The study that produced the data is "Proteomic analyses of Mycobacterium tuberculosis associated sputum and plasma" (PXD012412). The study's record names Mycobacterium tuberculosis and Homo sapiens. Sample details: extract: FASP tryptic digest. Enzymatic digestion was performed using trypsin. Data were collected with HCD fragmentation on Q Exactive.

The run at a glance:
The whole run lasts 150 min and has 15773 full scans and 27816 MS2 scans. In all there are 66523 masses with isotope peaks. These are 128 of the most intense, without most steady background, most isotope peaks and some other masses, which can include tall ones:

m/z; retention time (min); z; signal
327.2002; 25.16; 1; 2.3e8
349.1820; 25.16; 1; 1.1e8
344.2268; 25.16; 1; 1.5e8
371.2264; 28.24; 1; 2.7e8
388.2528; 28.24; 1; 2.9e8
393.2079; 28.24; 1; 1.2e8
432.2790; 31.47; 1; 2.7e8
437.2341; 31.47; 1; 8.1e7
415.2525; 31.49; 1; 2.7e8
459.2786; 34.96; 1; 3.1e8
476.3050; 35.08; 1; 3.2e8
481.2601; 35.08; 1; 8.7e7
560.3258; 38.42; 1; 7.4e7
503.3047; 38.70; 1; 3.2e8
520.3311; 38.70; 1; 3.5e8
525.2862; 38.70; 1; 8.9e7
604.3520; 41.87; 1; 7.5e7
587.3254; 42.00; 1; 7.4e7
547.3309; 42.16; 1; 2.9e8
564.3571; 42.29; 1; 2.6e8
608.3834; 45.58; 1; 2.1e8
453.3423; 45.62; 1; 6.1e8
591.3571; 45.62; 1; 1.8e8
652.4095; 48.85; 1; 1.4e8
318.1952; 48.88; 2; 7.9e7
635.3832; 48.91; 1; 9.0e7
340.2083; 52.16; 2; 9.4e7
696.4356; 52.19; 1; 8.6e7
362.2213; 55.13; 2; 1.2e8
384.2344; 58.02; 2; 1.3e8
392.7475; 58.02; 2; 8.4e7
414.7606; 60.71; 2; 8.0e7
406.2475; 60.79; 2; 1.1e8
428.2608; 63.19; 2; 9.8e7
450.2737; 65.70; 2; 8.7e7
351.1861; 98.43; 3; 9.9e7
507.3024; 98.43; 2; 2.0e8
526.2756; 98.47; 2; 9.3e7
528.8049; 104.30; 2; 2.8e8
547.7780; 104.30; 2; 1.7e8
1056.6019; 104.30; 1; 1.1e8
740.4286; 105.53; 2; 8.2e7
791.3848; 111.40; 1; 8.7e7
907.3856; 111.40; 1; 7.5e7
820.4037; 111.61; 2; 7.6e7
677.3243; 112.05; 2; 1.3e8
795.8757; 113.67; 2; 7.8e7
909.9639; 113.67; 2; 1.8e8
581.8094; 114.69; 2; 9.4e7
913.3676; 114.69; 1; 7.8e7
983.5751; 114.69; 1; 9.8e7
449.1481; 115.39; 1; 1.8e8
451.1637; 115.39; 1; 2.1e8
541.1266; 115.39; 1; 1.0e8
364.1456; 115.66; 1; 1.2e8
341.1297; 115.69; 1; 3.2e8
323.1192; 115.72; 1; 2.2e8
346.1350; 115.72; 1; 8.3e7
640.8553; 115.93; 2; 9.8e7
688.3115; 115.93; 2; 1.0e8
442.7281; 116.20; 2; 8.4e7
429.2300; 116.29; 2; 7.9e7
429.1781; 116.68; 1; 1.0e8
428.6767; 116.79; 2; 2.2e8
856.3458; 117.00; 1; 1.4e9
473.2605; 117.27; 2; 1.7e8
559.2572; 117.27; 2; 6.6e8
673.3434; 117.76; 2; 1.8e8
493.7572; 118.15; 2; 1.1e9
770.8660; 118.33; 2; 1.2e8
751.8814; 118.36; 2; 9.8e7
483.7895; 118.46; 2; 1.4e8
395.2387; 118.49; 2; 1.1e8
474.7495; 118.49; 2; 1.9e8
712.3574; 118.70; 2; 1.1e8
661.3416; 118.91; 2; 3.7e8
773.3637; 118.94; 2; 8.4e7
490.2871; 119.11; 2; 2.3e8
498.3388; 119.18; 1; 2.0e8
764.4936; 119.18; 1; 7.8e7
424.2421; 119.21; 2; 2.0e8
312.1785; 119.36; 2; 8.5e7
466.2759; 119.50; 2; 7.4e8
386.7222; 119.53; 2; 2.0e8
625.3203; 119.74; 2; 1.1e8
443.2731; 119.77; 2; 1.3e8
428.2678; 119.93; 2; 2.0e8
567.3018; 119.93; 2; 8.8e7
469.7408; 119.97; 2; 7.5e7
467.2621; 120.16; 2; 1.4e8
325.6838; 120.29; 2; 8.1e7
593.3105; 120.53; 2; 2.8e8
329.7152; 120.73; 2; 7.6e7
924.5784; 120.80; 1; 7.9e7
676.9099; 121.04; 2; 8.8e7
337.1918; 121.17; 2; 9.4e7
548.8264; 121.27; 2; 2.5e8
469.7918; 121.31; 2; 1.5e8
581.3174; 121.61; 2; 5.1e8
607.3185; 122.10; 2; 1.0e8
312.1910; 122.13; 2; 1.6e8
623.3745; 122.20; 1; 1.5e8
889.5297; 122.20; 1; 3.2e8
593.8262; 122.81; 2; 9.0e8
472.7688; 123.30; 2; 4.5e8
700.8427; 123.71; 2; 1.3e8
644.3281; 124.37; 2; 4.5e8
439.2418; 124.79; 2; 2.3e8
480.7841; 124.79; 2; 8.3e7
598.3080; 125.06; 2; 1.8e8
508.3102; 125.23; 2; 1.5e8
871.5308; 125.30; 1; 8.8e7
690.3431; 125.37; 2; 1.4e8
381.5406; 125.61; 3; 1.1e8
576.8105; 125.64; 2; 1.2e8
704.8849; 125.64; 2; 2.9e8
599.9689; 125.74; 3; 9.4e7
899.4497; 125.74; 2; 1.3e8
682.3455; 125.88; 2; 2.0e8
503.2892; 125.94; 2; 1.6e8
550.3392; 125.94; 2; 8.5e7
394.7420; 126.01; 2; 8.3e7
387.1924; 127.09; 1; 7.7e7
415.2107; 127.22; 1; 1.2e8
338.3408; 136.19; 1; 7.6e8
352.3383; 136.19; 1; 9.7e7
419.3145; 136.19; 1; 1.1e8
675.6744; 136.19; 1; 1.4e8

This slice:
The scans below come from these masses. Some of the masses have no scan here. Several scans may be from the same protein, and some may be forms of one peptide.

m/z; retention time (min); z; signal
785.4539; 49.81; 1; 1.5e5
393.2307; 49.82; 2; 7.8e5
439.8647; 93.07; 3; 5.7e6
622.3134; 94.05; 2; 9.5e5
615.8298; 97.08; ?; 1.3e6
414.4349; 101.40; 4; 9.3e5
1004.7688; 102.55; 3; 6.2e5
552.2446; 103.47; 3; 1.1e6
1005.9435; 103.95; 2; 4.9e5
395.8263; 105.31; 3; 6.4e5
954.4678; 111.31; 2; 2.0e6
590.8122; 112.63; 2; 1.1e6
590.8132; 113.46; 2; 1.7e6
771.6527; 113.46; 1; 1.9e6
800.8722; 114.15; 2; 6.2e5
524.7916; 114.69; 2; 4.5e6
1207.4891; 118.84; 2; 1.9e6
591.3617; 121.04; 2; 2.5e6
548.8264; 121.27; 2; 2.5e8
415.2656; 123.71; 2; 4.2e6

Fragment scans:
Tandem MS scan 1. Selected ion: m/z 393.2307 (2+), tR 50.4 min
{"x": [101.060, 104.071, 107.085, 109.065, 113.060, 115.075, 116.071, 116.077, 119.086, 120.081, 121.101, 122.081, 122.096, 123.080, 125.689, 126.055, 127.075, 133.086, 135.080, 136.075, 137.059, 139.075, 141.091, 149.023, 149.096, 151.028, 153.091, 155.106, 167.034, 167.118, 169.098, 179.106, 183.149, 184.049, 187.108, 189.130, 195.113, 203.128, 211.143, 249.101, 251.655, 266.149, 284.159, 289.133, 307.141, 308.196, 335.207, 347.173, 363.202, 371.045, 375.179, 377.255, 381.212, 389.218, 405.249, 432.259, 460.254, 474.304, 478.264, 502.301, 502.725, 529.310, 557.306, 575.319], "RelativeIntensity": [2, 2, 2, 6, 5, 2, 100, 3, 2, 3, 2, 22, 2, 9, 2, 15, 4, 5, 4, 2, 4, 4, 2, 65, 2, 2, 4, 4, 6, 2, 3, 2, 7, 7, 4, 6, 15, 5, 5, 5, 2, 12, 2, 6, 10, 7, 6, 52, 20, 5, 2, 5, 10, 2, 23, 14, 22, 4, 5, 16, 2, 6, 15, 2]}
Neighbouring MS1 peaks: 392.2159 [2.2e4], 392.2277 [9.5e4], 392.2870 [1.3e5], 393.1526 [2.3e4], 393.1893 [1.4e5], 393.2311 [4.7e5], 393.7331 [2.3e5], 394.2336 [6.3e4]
Fragment annotation: y1 (116.071), y2 (187.108), y3 (284.159), y4 (381.212), y5 (478.264), y6 (575.319), b2 (211.143), b3 (308.196), b4 (405.249), b5 (502.301), y2-H2O (169.098), y3-H2O (266.149), y4-H2O (363.202), a2 (183.149), a4 (377.255), a5 (474.304), int. PPPP (389.218), int. PPPPA (460.254), int. PPPPPA (557.306)
Best candidate: IPPPPPAP
Chance of being right: 0.99
Next best: none
From: Submaxillary gland androgen-regulated protein 3B (SMR3B, P02814) (or a close relative)

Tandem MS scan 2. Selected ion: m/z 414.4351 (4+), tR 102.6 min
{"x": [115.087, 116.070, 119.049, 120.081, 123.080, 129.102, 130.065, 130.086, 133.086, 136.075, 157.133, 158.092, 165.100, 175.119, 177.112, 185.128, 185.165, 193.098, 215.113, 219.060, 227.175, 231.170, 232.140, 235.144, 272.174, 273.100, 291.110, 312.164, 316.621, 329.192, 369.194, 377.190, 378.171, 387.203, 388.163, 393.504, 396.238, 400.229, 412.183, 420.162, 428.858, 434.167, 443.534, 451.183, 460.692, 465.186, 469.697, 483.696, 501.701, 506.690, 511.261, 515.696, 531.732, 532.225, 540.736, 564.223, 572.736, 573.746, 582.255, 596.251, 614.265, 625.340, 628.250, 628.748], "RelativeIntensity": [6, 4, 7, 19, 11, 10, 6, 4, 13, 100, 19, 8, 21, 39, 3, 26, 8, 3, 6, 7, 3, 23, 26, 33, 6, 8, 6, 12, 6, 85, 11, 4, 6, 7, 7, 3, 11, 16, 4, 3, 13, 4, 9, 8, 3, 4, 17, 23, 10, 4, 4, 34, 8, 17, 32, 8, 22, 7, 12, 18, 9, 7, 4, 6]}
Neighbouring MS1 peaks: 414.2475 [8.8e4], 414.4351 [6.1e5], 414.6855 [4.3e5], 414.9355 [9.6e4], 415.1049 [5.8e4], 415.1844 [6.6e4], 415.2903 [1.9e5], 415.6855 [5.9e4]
Fragment annotation: y1 (175.119), y2 (232.140), y3 (329.192), y3²⁺ (165.100), y4 (400.229), y6 (625.340), y1-NH3 (158.092), y2-NH3 (215.113), y3-NH3 (312.164), y5-NH3 (511.261), y7-NH3²⁺ (388.163), a2 (235.144), imm(Y) (136.075)
Best candidate: YVTSAPM[Oxidation]PEPQAPGR, carrying a potassium ion in place of a proton (+37.956 Da) at an undetermined site
Chance of being right: 0.40
Next best: another sequence or form, probability 0.60
From: Immunoglobulin heavy constant mu (IGHM, P01871) (or a close relative), if the peptide is right

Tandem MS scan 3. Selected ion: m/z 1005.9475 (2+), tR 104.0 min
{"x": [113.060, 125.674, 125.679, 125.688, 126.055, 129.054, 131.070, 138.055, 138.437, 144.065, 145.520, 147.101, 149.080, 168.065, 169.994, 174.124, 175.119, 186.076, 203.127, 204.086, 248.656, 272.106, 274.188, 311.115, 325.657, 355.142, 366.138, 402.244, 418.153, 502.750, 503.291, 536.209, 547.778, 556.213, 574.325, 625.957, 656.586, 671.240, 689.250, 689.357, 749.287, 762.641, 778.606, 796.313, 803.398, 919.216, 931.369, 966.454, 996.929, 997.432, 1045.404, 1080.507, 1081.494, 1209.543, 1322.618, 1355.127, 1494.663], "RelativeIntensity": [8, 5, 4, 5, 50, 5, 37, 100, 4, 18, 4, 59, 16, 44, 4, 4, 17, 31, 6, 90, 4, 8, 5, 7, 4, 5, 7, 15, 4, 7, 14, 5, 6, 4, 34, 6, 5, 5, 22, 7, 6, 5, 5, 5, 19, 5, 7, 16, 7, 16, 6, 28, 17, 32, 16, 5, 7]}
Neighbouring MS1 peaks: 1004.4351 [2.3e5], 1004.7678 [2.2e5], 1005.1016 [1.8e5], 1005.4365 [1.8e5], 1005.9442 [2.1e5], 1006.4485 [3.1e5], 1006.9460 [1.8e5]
Fragment annotation: y1 (175.119), y2 (274.188), y3 (402.244), y4 (503.291), y5 (574.325), y6 (689.357), y7 (803.398), y8 (966.454), y9 (1080.507), y10 (1209.543), y11 (1322.618), y13 (1494.663), b2 (272.106), b7 (689.250), b9 (931.369), b10 (1045.404), b3-H2O (355.142), b6-H2O (556.213), b7-H2O (671.240), b15-H2O²⁺ (796.313), precursor-H2O²⁺ (996.929), precursor-NH3²⁺ (997.432)
Best candidate: C[Pyro-carbamidomethyl]KTGSGDIENYNDATQVR
Chance of being right: 0.75
Next best: another sequence or form, probability 0.25
From: Alpha-amylase 1A (AMY1A, P0DUB6) (or a close relative), if the peptide is right

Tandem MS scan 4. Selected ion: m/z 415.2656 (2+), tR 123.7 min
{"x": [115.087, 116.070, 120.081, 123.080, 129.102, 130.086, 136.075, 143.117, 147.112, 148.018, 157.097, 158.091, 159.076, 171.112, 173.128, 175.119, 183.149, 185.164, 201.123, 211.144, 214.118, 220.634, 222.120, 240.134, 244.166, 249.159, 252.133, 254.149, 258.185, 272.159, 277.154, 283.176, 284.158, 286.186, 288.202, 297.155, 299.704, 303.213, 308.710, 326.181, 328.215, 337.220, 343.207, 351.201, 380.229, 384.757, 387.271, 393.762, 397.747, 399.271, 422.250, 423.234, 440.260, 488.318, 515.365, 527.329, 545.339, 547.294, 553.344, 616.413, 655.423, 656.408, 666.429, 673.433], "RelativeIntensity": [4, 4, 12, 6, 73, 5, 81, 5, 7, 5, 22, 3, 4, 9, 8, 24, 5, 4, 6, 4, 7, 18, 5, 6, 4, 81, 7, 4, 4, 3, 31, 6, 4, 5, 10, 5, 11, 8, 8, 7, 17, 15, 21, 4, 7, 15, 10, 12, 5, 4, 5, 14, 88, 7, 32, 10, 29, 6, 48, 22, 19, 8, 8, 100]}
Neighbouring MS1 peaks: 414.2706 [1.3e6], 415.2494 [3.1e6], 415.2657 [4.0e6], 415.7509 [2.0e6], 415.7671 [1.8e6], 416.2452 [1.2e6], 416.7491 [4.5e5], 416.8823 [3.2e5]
Fragment annotation: y1 (147.112), y2 (303.213), y4 (515.365), y4²⁺ (258.185), y5 (616.413), y5²⁺ (308.710), y6 (673.433), y6²⁺ (337.220), b1 (157.097), b2 (214.118), y1-NH3 (130.086), y2-NH3 (286.186), y3-NH3 (399.271), y5-H2O²⁺ (299.704), y6-H2O (655.423), y6-NH3 (656.408), y6-H2O²⁺ (328.215), b3-H2O (297.155), a1 (129.102)
Best candidate: [Carbamyl]-LGTVIRK
Chance of being right: 0.85
Next best: another sequence or form, probability 0.15
From: Alpha-amylase 1A (AMY1A, P0DUB6) (or a close relative)

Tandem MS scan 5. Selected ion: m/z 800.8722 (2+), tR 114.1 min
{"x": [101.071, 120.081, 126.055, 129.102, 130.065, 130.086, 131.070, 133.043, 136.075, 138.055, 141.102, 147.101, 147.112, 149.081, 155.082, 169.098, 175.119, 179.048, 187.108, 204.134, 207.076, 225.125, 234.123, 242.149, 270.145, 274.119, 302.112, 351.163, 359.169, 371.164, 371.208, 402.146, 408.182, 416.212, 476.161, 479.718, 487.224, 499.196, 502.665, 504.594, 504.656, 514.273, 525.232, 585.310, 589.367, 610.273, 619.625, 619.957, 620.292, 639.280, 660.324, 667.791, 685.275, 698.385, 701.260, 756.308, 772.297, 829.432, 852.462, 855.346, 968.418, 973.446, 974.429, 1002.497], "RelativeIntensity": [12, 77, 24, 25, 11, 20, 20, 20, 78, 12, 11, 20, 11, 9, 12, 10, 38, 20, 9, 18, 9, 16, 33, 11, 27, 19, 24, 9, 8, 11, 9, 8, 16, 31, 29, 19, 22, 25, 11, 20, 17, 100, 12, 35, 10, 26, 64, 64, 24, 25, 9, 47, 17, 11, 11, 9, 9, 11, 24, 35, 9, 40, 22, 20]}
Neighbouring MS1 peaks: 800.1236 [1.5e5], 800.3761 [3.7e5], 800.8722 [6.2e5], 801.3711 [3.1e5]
Fragment annotation: y1 (175.119), y5 (514.273), y6 (585.310), b2 (225.125), b5 (499.196), b6 (685.275), b7 (756.308), y9-CH4SO (852.462), imm(C(cam)) (133.043)
Best candidate: Q[Ammonia-loss]LGC[Carbamidomethyl]GWAM[Oxidation]LAPGNAR
Chance of being right: 0.15
Next best: Q[Ammonia-loss]LGC[Carbamidomethyl]GW[Oxidation]AMLAPGNAR, probability 0.10; another sequence or form, probability 0.75
From: Scavenger receptor cysteine-rich domain-containing protein DMBT1 (DMBT1, Q9UGM3), if the peptide is right

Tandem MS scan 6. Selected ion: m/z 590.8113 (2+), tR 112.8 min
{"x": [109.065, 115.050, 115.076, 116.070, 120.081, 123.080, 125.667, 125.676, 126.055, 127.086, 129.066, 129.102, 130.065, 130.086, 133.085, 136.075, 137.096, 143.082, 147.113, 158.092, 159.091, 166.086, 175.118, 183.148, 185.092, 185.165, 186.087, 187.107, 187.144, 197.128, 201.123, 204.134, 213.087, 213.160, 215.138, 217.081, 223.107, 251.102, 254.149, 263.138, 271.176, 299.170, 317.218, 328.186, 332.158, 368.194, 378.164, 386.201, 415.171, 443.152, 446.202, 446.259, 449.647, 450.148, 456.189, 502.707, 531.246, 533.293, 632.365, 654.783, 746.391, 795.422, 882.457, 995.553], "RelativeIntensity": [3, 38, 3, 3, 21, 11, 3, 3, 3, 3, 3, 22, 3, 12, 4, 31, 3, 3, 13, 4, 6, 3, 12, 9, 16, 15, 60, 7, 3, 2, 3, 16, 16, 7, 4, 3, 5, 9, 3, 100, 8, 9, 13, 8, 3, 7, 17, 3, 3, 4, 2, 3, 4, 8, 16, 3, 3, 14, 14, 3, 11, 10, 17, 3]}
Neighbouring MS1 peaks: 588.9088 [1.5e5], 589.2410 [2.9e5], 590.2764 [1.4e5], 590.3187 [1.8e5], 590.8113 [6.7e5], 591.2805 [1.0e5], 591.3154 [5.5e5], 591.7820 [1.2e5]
Fragment annotation: y1 (147.113), y2 (204.134), y3 (317.218), y4 (446.259), y5 (533.293), y6 (632.365), y7 (795.422), y8 (882.457), b1 (115.050), b2 (186.087), b3 (299.170), b4 (386.201), y1-H2O (129.102), y1-NH3 (130.086), y2-NH3 (187.107), b4-H2O (368.194), a2 (158.092), a3 (271.176), int. LS (201.123), int. SE (217.081), int. SY-CO (223.107), int. SY (251.102), int. YV (263.138), imm(Y) (136.075)
Best candidate: [Carbamyl]-AALSYVSEIGK
Chance of being right: 0.85
Next best: another sequence or form, probability 0.15
From: BPI fold-containing family B member 2 (BPIFB2, Q8N4F0)

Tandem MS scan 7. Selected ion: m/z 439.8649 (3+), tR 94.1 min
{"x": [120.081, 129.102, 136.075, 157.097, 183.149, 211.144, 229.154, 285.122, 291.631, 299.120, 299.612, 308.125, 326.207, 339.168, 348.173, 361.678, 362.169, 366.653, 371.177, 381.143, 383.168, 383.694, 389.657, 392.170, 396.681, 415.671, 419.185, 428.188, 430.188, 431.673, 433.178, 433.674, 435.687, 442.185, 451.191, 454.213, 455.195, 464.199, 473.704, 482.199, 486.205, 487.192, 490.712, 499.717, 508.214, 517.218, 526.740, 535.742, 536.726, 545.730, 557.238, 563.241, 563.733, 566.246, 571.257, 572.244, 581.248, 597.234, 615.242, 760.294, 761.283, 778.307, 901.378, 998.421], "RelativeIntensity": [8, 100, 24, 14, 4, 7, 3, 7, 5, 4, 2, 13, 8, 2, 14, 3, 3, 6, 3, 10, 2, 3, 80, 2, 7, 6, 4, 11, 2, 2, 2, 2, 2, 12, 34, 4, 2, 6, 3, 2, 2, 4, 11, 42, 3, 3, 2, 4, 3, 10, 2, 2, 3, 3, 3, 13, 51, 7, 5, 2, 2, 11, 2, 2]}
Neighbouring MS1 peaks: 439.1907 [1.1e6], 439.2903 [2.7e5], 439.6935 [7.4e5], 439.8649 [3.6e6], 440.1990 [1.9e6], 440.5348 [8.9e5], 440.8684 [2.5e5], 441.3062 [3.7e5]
Fragment annotation: no ion series assigned
Best candidate: not identified

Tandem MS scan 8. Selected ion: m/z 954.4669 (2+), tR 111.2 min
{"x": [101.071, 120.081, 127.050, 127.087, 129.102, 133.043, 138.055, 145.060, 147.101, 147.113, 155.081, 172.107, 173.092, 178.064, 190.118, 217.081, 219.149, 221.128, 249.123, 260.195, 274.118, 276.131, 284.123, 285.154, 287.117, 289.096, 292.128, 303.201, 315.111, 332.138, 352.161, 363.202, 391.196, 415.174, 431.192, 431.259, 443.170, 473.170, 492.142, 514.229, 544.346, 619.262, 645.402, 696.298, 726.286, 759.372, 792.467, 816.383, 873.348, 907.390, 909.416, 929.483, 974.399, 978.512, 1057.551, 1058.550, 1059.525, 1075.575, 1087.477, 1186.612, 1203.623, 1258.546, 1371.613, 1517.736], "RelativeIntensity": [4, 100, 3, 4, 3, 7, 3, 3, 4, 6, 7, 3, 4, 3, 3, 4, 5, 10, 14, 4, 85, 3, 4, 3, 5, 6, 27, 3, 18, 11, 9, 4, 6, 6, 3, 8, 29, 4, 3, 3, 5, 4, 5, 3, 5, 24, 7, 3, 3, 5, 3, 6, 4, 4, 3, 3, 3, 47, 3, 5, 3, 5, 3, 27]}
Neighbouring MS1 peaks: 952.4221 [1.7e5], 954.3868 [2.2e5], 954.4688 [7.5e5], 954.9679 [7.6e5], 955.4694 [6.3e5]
Fragment annotation: y1 (147.113), y2 (260.195), y4 (431.259), y5 (544.346), y7 (792.467), y9 (978.512), y10 (1075.575), y11 (1203.623), y14 (1517.736), y14²⁺ (759.372), b1 (145.060), b2 (292.128), b3 (391.196), y1-H2O (129.102), y10-NH3 (1058.550), y11-NH3 (1186.612), b2-H2O (274.118), a3 (363.202), int. PG-CO (127.087), int. PG (155.081), int. FT-CO (221.128), int. FT (249.123), int. PGE (284.123), int. LGN (285.154), int. C[Carbamidomethyl]Q (289.096), int. PGC[Carbamidomethyl] (315.111), int. PGEF (431.192), int. PGC[Carbamidomethyl]Q (443.170), imm(Q) (101.071), imm(F) (120.081), imm(C(cam)) (133.043)
Best candidate: [Carbamyl]-TFVPGC[Carbamidomethyl]QPGEFTLGNIK
Chance of being right: 0.90
Next best: none
From: Neutrophil gelatinase-associated lipocalin (LCN2, P80188)

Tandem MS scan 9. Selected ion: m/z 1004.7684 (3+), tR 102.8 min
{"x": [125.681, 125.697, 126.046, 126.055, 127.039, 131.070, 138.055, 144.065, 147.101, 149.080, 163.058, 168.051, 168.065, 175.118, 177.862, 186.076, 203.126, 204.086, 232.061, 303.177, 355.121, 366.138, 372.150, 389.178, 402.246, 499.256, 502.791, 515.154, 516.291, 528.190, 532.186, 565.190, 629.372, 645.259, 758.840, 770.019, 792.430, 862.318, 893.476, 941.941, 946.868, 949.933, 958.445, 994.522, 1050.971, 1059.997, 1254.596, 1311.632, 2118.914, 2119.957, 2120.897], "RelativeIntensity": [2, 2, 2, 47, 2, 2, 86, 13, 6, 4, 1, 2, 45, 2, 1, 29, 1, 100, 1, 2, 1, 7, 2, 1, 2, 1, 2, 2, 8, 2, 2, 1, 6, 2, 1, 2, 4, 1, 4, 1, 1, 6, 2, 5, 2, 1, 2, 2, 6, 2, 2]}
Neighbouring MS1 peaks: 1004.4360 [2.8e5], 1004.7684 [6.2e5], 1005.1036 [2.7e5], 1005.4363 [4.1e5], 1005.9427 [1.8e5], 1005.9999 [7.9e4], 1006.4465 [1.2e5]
Fragment annotation: y1 (175.118), y2 (303.177), y3 (402.246), y4 (516.291), y5 (629.372), y6 (792.430), y7 (893.476), y8 (994.522), b3 (372.150), b4 (532.186), b5 (645.259), y4-NH3 (499.256), y10-NH3 (1254.596), b3-NH3 (355.121), b4-NH3 (515.154), HexNAc fragment (138.055), HexNAc fragment (144.065), HexNAc-2H2O (168.065), HexNAc-H2O (186.076), HexNAc (204.086), HexHexNAc (366.138), Hex2HexNAc (528.190), Y0²⁺ (958.445), Y1²⁺ (1059.997)
Best candidate: QDQC[Carbamidomethyl]IYN[Glycan:HexNAc3Hex3]TTYLNVQR picked at isotope +1
Chance of being right: 0.90
Next best: none
From: Alpha-1-acid glycoprotein 1 (ORM1, P02763)

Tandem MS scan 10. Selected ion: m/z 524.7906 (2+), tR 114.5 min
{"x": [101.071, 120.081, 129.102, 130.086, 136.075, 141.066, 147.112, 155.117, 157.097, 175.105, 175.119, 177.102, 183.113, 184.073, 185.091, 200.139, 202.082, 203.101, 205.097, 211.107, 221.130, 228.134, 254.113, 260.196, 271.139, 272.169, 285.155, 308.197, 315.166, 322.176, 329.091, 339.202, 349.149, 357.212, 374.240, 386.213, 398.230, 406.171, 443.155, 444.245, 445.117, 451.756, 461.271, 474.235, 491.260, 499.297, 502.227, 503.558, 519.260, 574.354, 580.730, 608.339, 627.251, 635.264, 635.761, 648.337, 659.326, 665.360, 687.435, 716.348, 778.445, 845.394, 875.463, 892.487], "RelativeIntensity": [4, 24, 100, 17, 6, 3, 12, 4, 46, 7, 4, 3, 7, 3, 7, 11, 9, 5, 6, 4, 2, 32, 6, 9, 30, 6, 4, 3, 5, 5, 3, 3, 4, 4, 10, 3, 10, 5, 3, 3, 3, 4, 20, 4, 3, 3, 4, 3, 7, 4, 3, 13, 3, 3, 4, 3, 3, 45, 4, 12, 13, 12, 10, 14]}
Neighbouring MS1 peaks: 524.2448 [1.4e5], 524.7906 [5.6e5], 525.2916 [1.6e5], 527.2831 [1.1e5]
Fragment annotation: y1 (147.112), y2 (260.196), y3 (374.240), y4 (461.271), y5 (608.339), y6 (665.360), y7 (778.445), y8 (892.487), b1 (157.097), b2 (271.139), y1-NH3 (130.086), y3-NH3 (357.212), y4-NH3 (444.245), y6-NH3 (648.337), y8-NH3 (875.463), b2-NH3 (254.113), a1 (129.102), int. GF-CO (177.102), int. SN-H2O (184.073), int. NL-CO (200.139), int. SN (202.082), int. GF (205.097), int. NL (228.134), int. NLG (285.155), int. SNL (315.166), int. FSN (349.149), int. GFSN (406.171), imm(F) (120.081)
Best candidate: [Carbamyl]-INLGFSNLK
Chance of being right: 0.85
Next best: another sequence or form, probability 0.15
From: Scavenger receptor cysteine-rich domain-containing protein DMBT1 (DMBT1, Q9UGM3)

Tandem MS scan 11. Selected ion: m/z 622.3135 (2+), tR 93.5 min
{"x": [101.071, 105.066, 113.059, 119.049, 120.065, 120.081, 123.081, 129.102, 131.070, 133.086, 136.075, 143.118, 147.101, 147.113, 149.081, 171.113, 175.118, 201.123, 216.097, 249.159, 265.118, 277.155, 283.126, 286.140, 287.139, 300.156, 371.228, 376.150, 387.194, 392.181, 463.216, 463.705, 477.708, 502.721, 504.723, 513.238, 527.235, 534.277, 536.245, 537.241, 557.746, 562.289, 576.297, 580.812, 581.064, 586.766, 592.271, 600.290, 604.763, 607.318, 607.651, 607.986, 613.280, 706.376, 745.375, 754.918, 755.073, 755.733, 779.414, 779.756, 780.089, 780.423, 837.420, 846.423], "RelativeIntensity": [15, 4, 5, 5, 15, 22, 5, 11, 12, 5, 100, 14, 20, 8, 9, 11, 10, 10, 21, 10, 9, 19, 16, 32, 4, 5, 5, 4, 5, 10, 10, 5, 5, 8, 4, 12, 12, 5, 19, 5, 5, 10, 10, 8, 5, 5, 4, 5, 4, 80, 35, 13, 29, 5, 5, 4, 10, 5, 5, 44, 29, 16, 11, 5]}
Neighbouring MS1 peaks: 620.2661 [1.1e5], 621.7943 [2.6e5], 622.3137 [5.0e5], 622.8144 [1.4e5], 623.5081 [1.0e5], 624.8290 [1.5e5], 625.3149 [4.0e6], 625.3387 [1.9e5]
Fragment annotation: y1 (120.065), y2 (283.126), b2 (171.113), b3 (286.140), b5 (562.289), y2-H2O (265.118), a2 (143.118), int. ADI (300.156), int. DIY (392.181), int. ADIY (463.216), imm(Q) (101.071), imm(Y) (136.075)
Best candidate: VADIYLASQYT
Chance of being right: 0.70
Next best: another sequence or form, probability 0.30
From: Phospholipase B-like 1 (PLBD1, Q6P4A8), if the peptide is right

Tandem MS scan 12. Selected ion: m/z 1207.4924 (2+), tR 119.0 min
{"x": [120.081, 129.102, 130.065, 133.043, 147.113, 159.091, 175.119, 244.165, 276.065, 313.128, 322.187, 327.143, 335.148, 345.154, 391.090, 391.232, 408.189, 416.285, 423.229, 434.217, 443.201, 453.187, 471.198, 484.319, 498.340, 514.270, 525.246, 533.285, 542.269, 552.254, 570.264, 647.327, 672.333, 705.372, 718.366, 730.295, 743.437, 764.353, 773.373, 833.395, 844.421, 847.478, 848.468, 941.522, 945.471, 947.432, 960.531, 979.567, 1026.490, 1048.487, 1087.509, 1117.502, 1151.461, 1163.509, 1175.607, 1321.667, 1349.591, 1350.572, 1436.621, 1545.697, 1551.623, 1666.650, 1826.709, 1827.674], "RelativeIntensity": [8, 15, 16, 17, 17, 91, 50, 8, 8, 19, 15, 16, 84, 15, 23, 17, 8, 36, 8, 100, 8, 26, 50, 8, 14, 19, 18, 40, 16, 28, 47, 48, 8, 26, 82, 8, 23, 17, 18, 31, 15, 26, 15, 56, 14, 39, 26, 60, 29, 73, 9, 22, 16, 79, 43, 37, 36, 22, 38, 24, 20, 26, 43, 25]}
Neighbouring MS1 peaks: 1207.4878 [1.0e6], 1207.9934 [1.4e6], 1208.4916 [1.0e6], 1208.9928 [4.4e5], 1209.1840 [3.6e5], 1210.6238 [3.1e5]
Fragment annotation: y1 (175.119), y2 (335.148), y3 (434.217), y4 (533.285), y5 (647.327), y6 (718.366), y7 (833.395), y8 (947.432), y9 (1048.487), y10 (1163.509), y11 (1349.591), y12 (1436.621), y13 (1551.623), y14 (1666.650), y15 (1826.709), b3-H2O (313.128), b5-H2O (471.198), b6-H2O (570.264), b7-H2O (730.295), int. C[Carbamidomethyl]D (276.065), int. WGT-H2O (327.143), int. WGT (345.154), int. C[Carbamidomethyl]DD (391.090), imm(C(cam)) (133.043), imm(W) (159.091)
Best candidate: GSWGTVC[Carbamidomethyl]DDSWDTNDANVVC[Carbamidomethyl]R
Chance of being right: 0.99
Next best: none
From: Scavenger receptor cysteine-rich domain-containing protein DMBT1 (DMBT1, Q9UGM3)

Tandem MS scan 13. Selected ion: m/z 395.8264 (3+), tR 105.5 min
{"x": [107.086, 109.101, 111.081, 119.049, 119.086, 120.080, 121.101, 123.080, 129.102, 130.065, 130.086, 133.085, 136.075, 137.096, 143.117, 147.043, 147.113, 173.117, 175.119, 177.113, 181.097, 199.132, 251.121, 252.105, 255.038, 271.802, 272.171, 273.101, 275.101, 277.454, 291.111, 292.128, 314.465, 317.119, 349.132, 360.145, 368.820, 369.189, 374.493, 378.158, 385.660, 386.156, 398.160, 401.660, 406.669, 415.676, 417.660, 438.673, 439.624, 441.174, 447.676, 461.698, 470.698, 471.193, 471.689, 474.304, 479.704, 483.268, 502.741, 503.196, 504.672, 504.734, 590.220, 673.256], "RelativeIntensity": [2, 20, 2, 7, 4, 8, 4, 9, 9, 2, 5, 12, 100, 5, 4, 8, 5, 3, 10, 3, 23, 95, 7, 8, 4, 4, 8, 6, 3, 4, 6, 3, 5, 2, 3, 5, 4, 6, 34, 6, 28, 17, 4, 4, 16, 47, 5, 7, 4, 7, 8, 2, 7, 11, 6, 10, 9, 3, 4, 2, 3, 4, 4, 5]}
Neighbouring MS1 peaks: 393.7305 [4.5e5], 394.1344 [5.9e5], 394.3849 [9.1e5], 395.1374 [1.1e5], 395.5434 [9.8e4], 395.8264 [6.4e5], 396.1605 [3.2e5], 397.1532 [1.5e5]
Fragment annotation: no ion series assigned
Best candidate: unidentified

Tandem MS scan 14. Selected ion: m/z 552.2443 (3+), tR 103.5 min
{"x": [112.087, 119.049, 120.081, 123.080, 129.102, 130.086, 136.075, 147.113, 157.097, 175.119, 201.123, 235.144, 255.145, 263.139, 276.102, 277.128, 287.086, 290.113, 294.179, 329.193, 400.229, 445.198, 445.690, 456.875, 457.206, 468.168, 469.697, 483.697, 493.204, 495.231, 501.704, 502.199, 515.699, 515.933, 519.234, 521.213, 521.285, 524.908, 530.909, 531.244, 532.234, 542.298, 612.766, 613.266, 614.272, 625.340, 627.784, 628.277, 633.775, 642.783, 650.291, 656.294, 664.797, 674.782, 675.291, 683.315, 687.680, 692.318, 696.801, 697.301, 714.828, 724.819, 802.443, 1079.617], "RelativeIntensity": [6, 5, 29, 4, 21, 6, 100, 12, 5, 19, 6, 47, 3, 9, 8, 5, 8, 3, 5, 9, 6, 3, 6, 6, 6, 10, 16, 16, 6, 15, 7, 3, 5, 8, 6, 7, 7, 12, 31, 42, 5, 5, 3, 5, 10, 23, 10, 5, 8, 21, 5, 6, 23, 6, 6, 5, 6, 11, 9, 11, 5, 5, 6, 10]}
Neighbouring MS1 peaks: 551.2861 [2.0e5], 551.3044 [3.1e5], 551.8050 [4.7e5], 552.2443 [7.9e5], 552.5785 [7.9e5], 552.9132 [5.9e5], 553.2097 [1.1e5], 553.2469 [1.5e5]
Fragment annotation: y1 (175.119), y3 (329.193), y4 (400.229), y6 (625.340), y8²⁺ (445.198), y13²⁺ (696.801), b2 (263.139), y13-CH4SO²⁺ (664.797), a2 (235.144), precursor-CH4SO³⁺ (530.909), imm(R-NH3) (112.087), imm(Y) (136.075), precursor-CH4SO³⁺ 13C (531.244), y13²⁺ 13C (697.301)
Best candidate: YVTSAPM[Oxidation]PEPQAPGR and a calcium ion in place of two protons (+37.947 Da), position not fixed by the fragments
Chance of being right: 0.40
Next best: another sequence or form, probability 0.60
From: Immunoglobulin heavy constant mu (IGHM, P01871) (or a close relative), if the peptide is right

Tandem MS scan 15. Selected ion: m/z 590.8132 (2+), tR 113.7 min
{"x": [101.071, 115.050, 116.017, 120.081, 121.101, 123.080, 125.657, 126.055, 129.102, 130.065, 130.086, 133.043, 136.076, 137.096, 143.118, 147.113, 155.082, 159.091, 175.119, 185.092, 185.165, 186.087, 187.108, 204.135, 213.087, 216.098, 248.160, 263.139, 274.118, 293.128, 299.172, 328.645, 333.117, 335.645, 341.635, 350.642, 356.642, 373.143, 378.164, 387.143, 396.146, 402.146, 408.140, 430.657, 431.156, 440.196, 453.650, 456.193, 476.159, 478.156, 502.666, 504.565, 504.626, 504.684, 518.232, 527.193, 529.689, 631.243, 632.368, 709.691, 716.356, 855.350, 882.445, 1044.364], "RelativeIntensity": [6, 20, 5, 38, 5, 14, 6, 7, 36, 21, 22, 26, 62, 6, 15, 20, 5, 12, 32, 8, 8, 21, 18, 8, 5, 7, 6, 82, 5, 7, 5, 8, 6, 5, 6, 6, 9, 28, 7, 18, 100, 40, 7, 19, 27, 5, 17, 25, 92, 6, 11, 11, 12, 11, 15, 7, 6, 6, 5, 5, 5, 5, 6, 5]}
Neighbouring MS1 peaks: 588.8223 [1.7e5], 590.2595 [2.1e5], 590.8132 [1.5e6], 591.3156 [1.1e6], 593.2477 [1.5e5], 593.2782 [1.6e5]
Same precursor as scan 6. Shared peaks include scan 6's b1, b2, b3, y1, y2 and y6.
Fragment annotation: y1 (147.113), y2 (204.135), y6 (632.368), b1 (115.050), b2 (186.087), b3 (299.172), y1-H2O (129.102), y1-NH3 (130.086), y2-NH3 (187.108), imm(Y) (136.076)
Best candidate: [Carbamyl]-AALSYVSEIGK
Chance of being right: 0.65
Next best: another sequence or form, probability 0.35
From: BPI fold-containing family B member 2 (BPIFB2, Q8N4F0), if the peptide is right

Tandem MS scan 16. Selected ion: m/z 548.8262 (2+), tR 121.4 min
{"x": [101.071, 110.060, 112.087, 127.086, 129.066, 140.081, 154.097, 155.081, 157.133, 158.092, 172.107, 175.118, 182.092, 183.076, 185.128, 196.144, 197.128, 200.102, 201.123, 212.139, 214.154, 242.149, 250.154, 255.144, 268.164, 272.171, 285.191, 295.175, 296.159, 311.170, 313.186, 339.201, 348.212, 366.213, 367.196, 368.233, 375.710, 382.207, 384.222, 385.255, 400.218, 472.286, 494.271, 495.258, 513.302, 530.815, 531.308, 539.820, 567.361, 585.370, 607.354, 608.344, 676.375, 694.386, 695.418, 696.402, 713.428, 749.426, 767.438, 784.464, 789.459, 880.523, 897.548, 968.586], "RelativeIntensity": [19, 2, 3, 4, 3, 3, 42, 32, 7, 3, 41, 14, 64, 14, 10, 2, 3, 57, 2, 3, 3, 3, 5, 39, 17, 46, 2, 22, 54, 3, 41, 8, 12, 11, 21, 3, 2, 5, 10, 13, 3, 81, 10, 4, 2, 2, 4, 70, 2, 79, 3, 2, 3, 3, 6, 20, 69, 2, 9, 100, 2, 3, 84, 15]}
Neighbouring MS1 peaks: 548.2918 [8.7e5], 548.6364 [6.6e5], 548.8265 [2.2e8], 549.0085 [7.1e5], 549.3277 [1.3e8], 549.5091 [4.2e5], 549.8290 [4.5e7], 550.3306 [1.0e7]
Fragment annotation: y1 (175.118), y2 (272.171), y3 (385.255), y4 (472.286), y5 (585.370), y6 (713.428), y7 (784.464), y8 (897.548), y9 (968.586), b2 (200.102), b3 (313.186), b4 (384.222), y1-NH3 (158.092), y2-NH3 (255.144), y5-H2O (567.361), y6-H2O (695.418), y6-NH3 (696.402), y6-H2O²⁺ (348.212), y7-NH3 (767.438), y8-NH3 (880.523), b2-H2O (182.092), b2-NH3 (183.076), b3-H2O (295.175), b3-NH3 (296.159), b4-H2O (366.213), b4-NH3 (367.196), b5-H2O (494.271), b5-NH3 (495.258), b6-H2O (607.354), b6-NH3 (608.344), b7-H2O (694.386), a1 (101.071), a2 (172.107), a3 (285.191), precursor-H2O²⁺ (539.820), int. AL-CO (157.133), int. AL (185.128), int. IS (201.123), int. QI-CO (214.154), int. QI (242.149), int. AQIS (400.218), imm(R-NH3) (112.087)
Best candidate: QALAQISLPR
Chance of being right: 0.99
Next best: none
From: Myeloperoxidase (MPO, P05164)

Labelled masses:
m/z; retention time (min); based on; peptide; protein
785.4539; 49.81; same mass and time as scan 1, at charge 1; IPPPPPAP; SMR3B (or a close relative)
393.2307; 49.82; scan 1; IPPPPPAP; SMR3B (or a close relative)
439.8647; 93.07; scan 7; unknown; -
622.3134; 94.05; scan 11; VADIYLASQYT (uncertain); PLBD1, if the peptide is right
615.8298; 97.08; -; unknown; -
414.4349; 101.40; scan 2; YVTSAPM[Oxidation]PEPQAPGR, carrying a potassium ion in place of a proton (+37.956 Da) at an undetermined site (only a guess); IGHM (or a close relative), if the peptide is right
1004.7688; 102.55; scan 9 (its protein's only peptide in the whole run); QDQC[Carbamidomethyl]IYN[Glycan:HexNAc3Hex3]TTYLNVQR picked at isotope +1; ORM1 (rests on one peptide)
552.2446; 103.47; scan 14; YVTSAPM[Oxidation]PEPQAPGR and a calcium ion in place of two protons (+37.947 Da), position not fixed by the fragments (only a guess); IGHM (or a close relative), if the peptide is right
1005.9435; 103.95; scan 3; C[Pyro-carbamidomethyl]KTGSGDIENYNDATQVR (uncertain); AMY1A (or a close relative), if the peptide is right
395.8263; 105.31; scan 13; unknown; -
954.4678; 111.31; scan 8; [Carbamyl]-TFVPGC[Carbamidomethyl]QPGEFTLGNIK; LCN2
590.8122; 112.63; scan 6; [Carbamyl]-AALSYVSEIGK; BPIFB2
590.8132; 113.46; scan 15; [Carbamyl]-AALSYVSEIGK (uncertain); BPIFB2, if the peptide is right
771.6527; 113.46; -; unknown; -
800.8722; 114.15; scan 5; Q[Ammonia-loss]LGC[Carbamidomethyl]GWAM[Oxidation]LAPGNAR (only a guess); DMBT1, if the peptide is right
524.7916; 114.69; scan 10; [Carbamyl]-INLGFSNLK; DMBT1
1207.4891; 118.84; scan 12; GSWGTVC[Carbamidomethyl]DDSWDTNDANVVC[Carbamidomethyl]R; DMBT1
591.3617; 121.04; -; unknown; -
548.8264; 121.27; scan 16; QALAQISLPR; MPO
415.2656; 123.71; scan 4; [Carbamyl]-LGTVIRK; AMY1A (or a close relative)

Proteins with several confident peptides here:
- Scans 10 and 12: 2 peptides of Scavenger receptor cysteine-rich domain-containing protein DMBT1 (DMBT1, Q9UGM3). These scans cover residues 121-141 and 1804-1812 of its 2413 residues. Scan 5 may belong here too.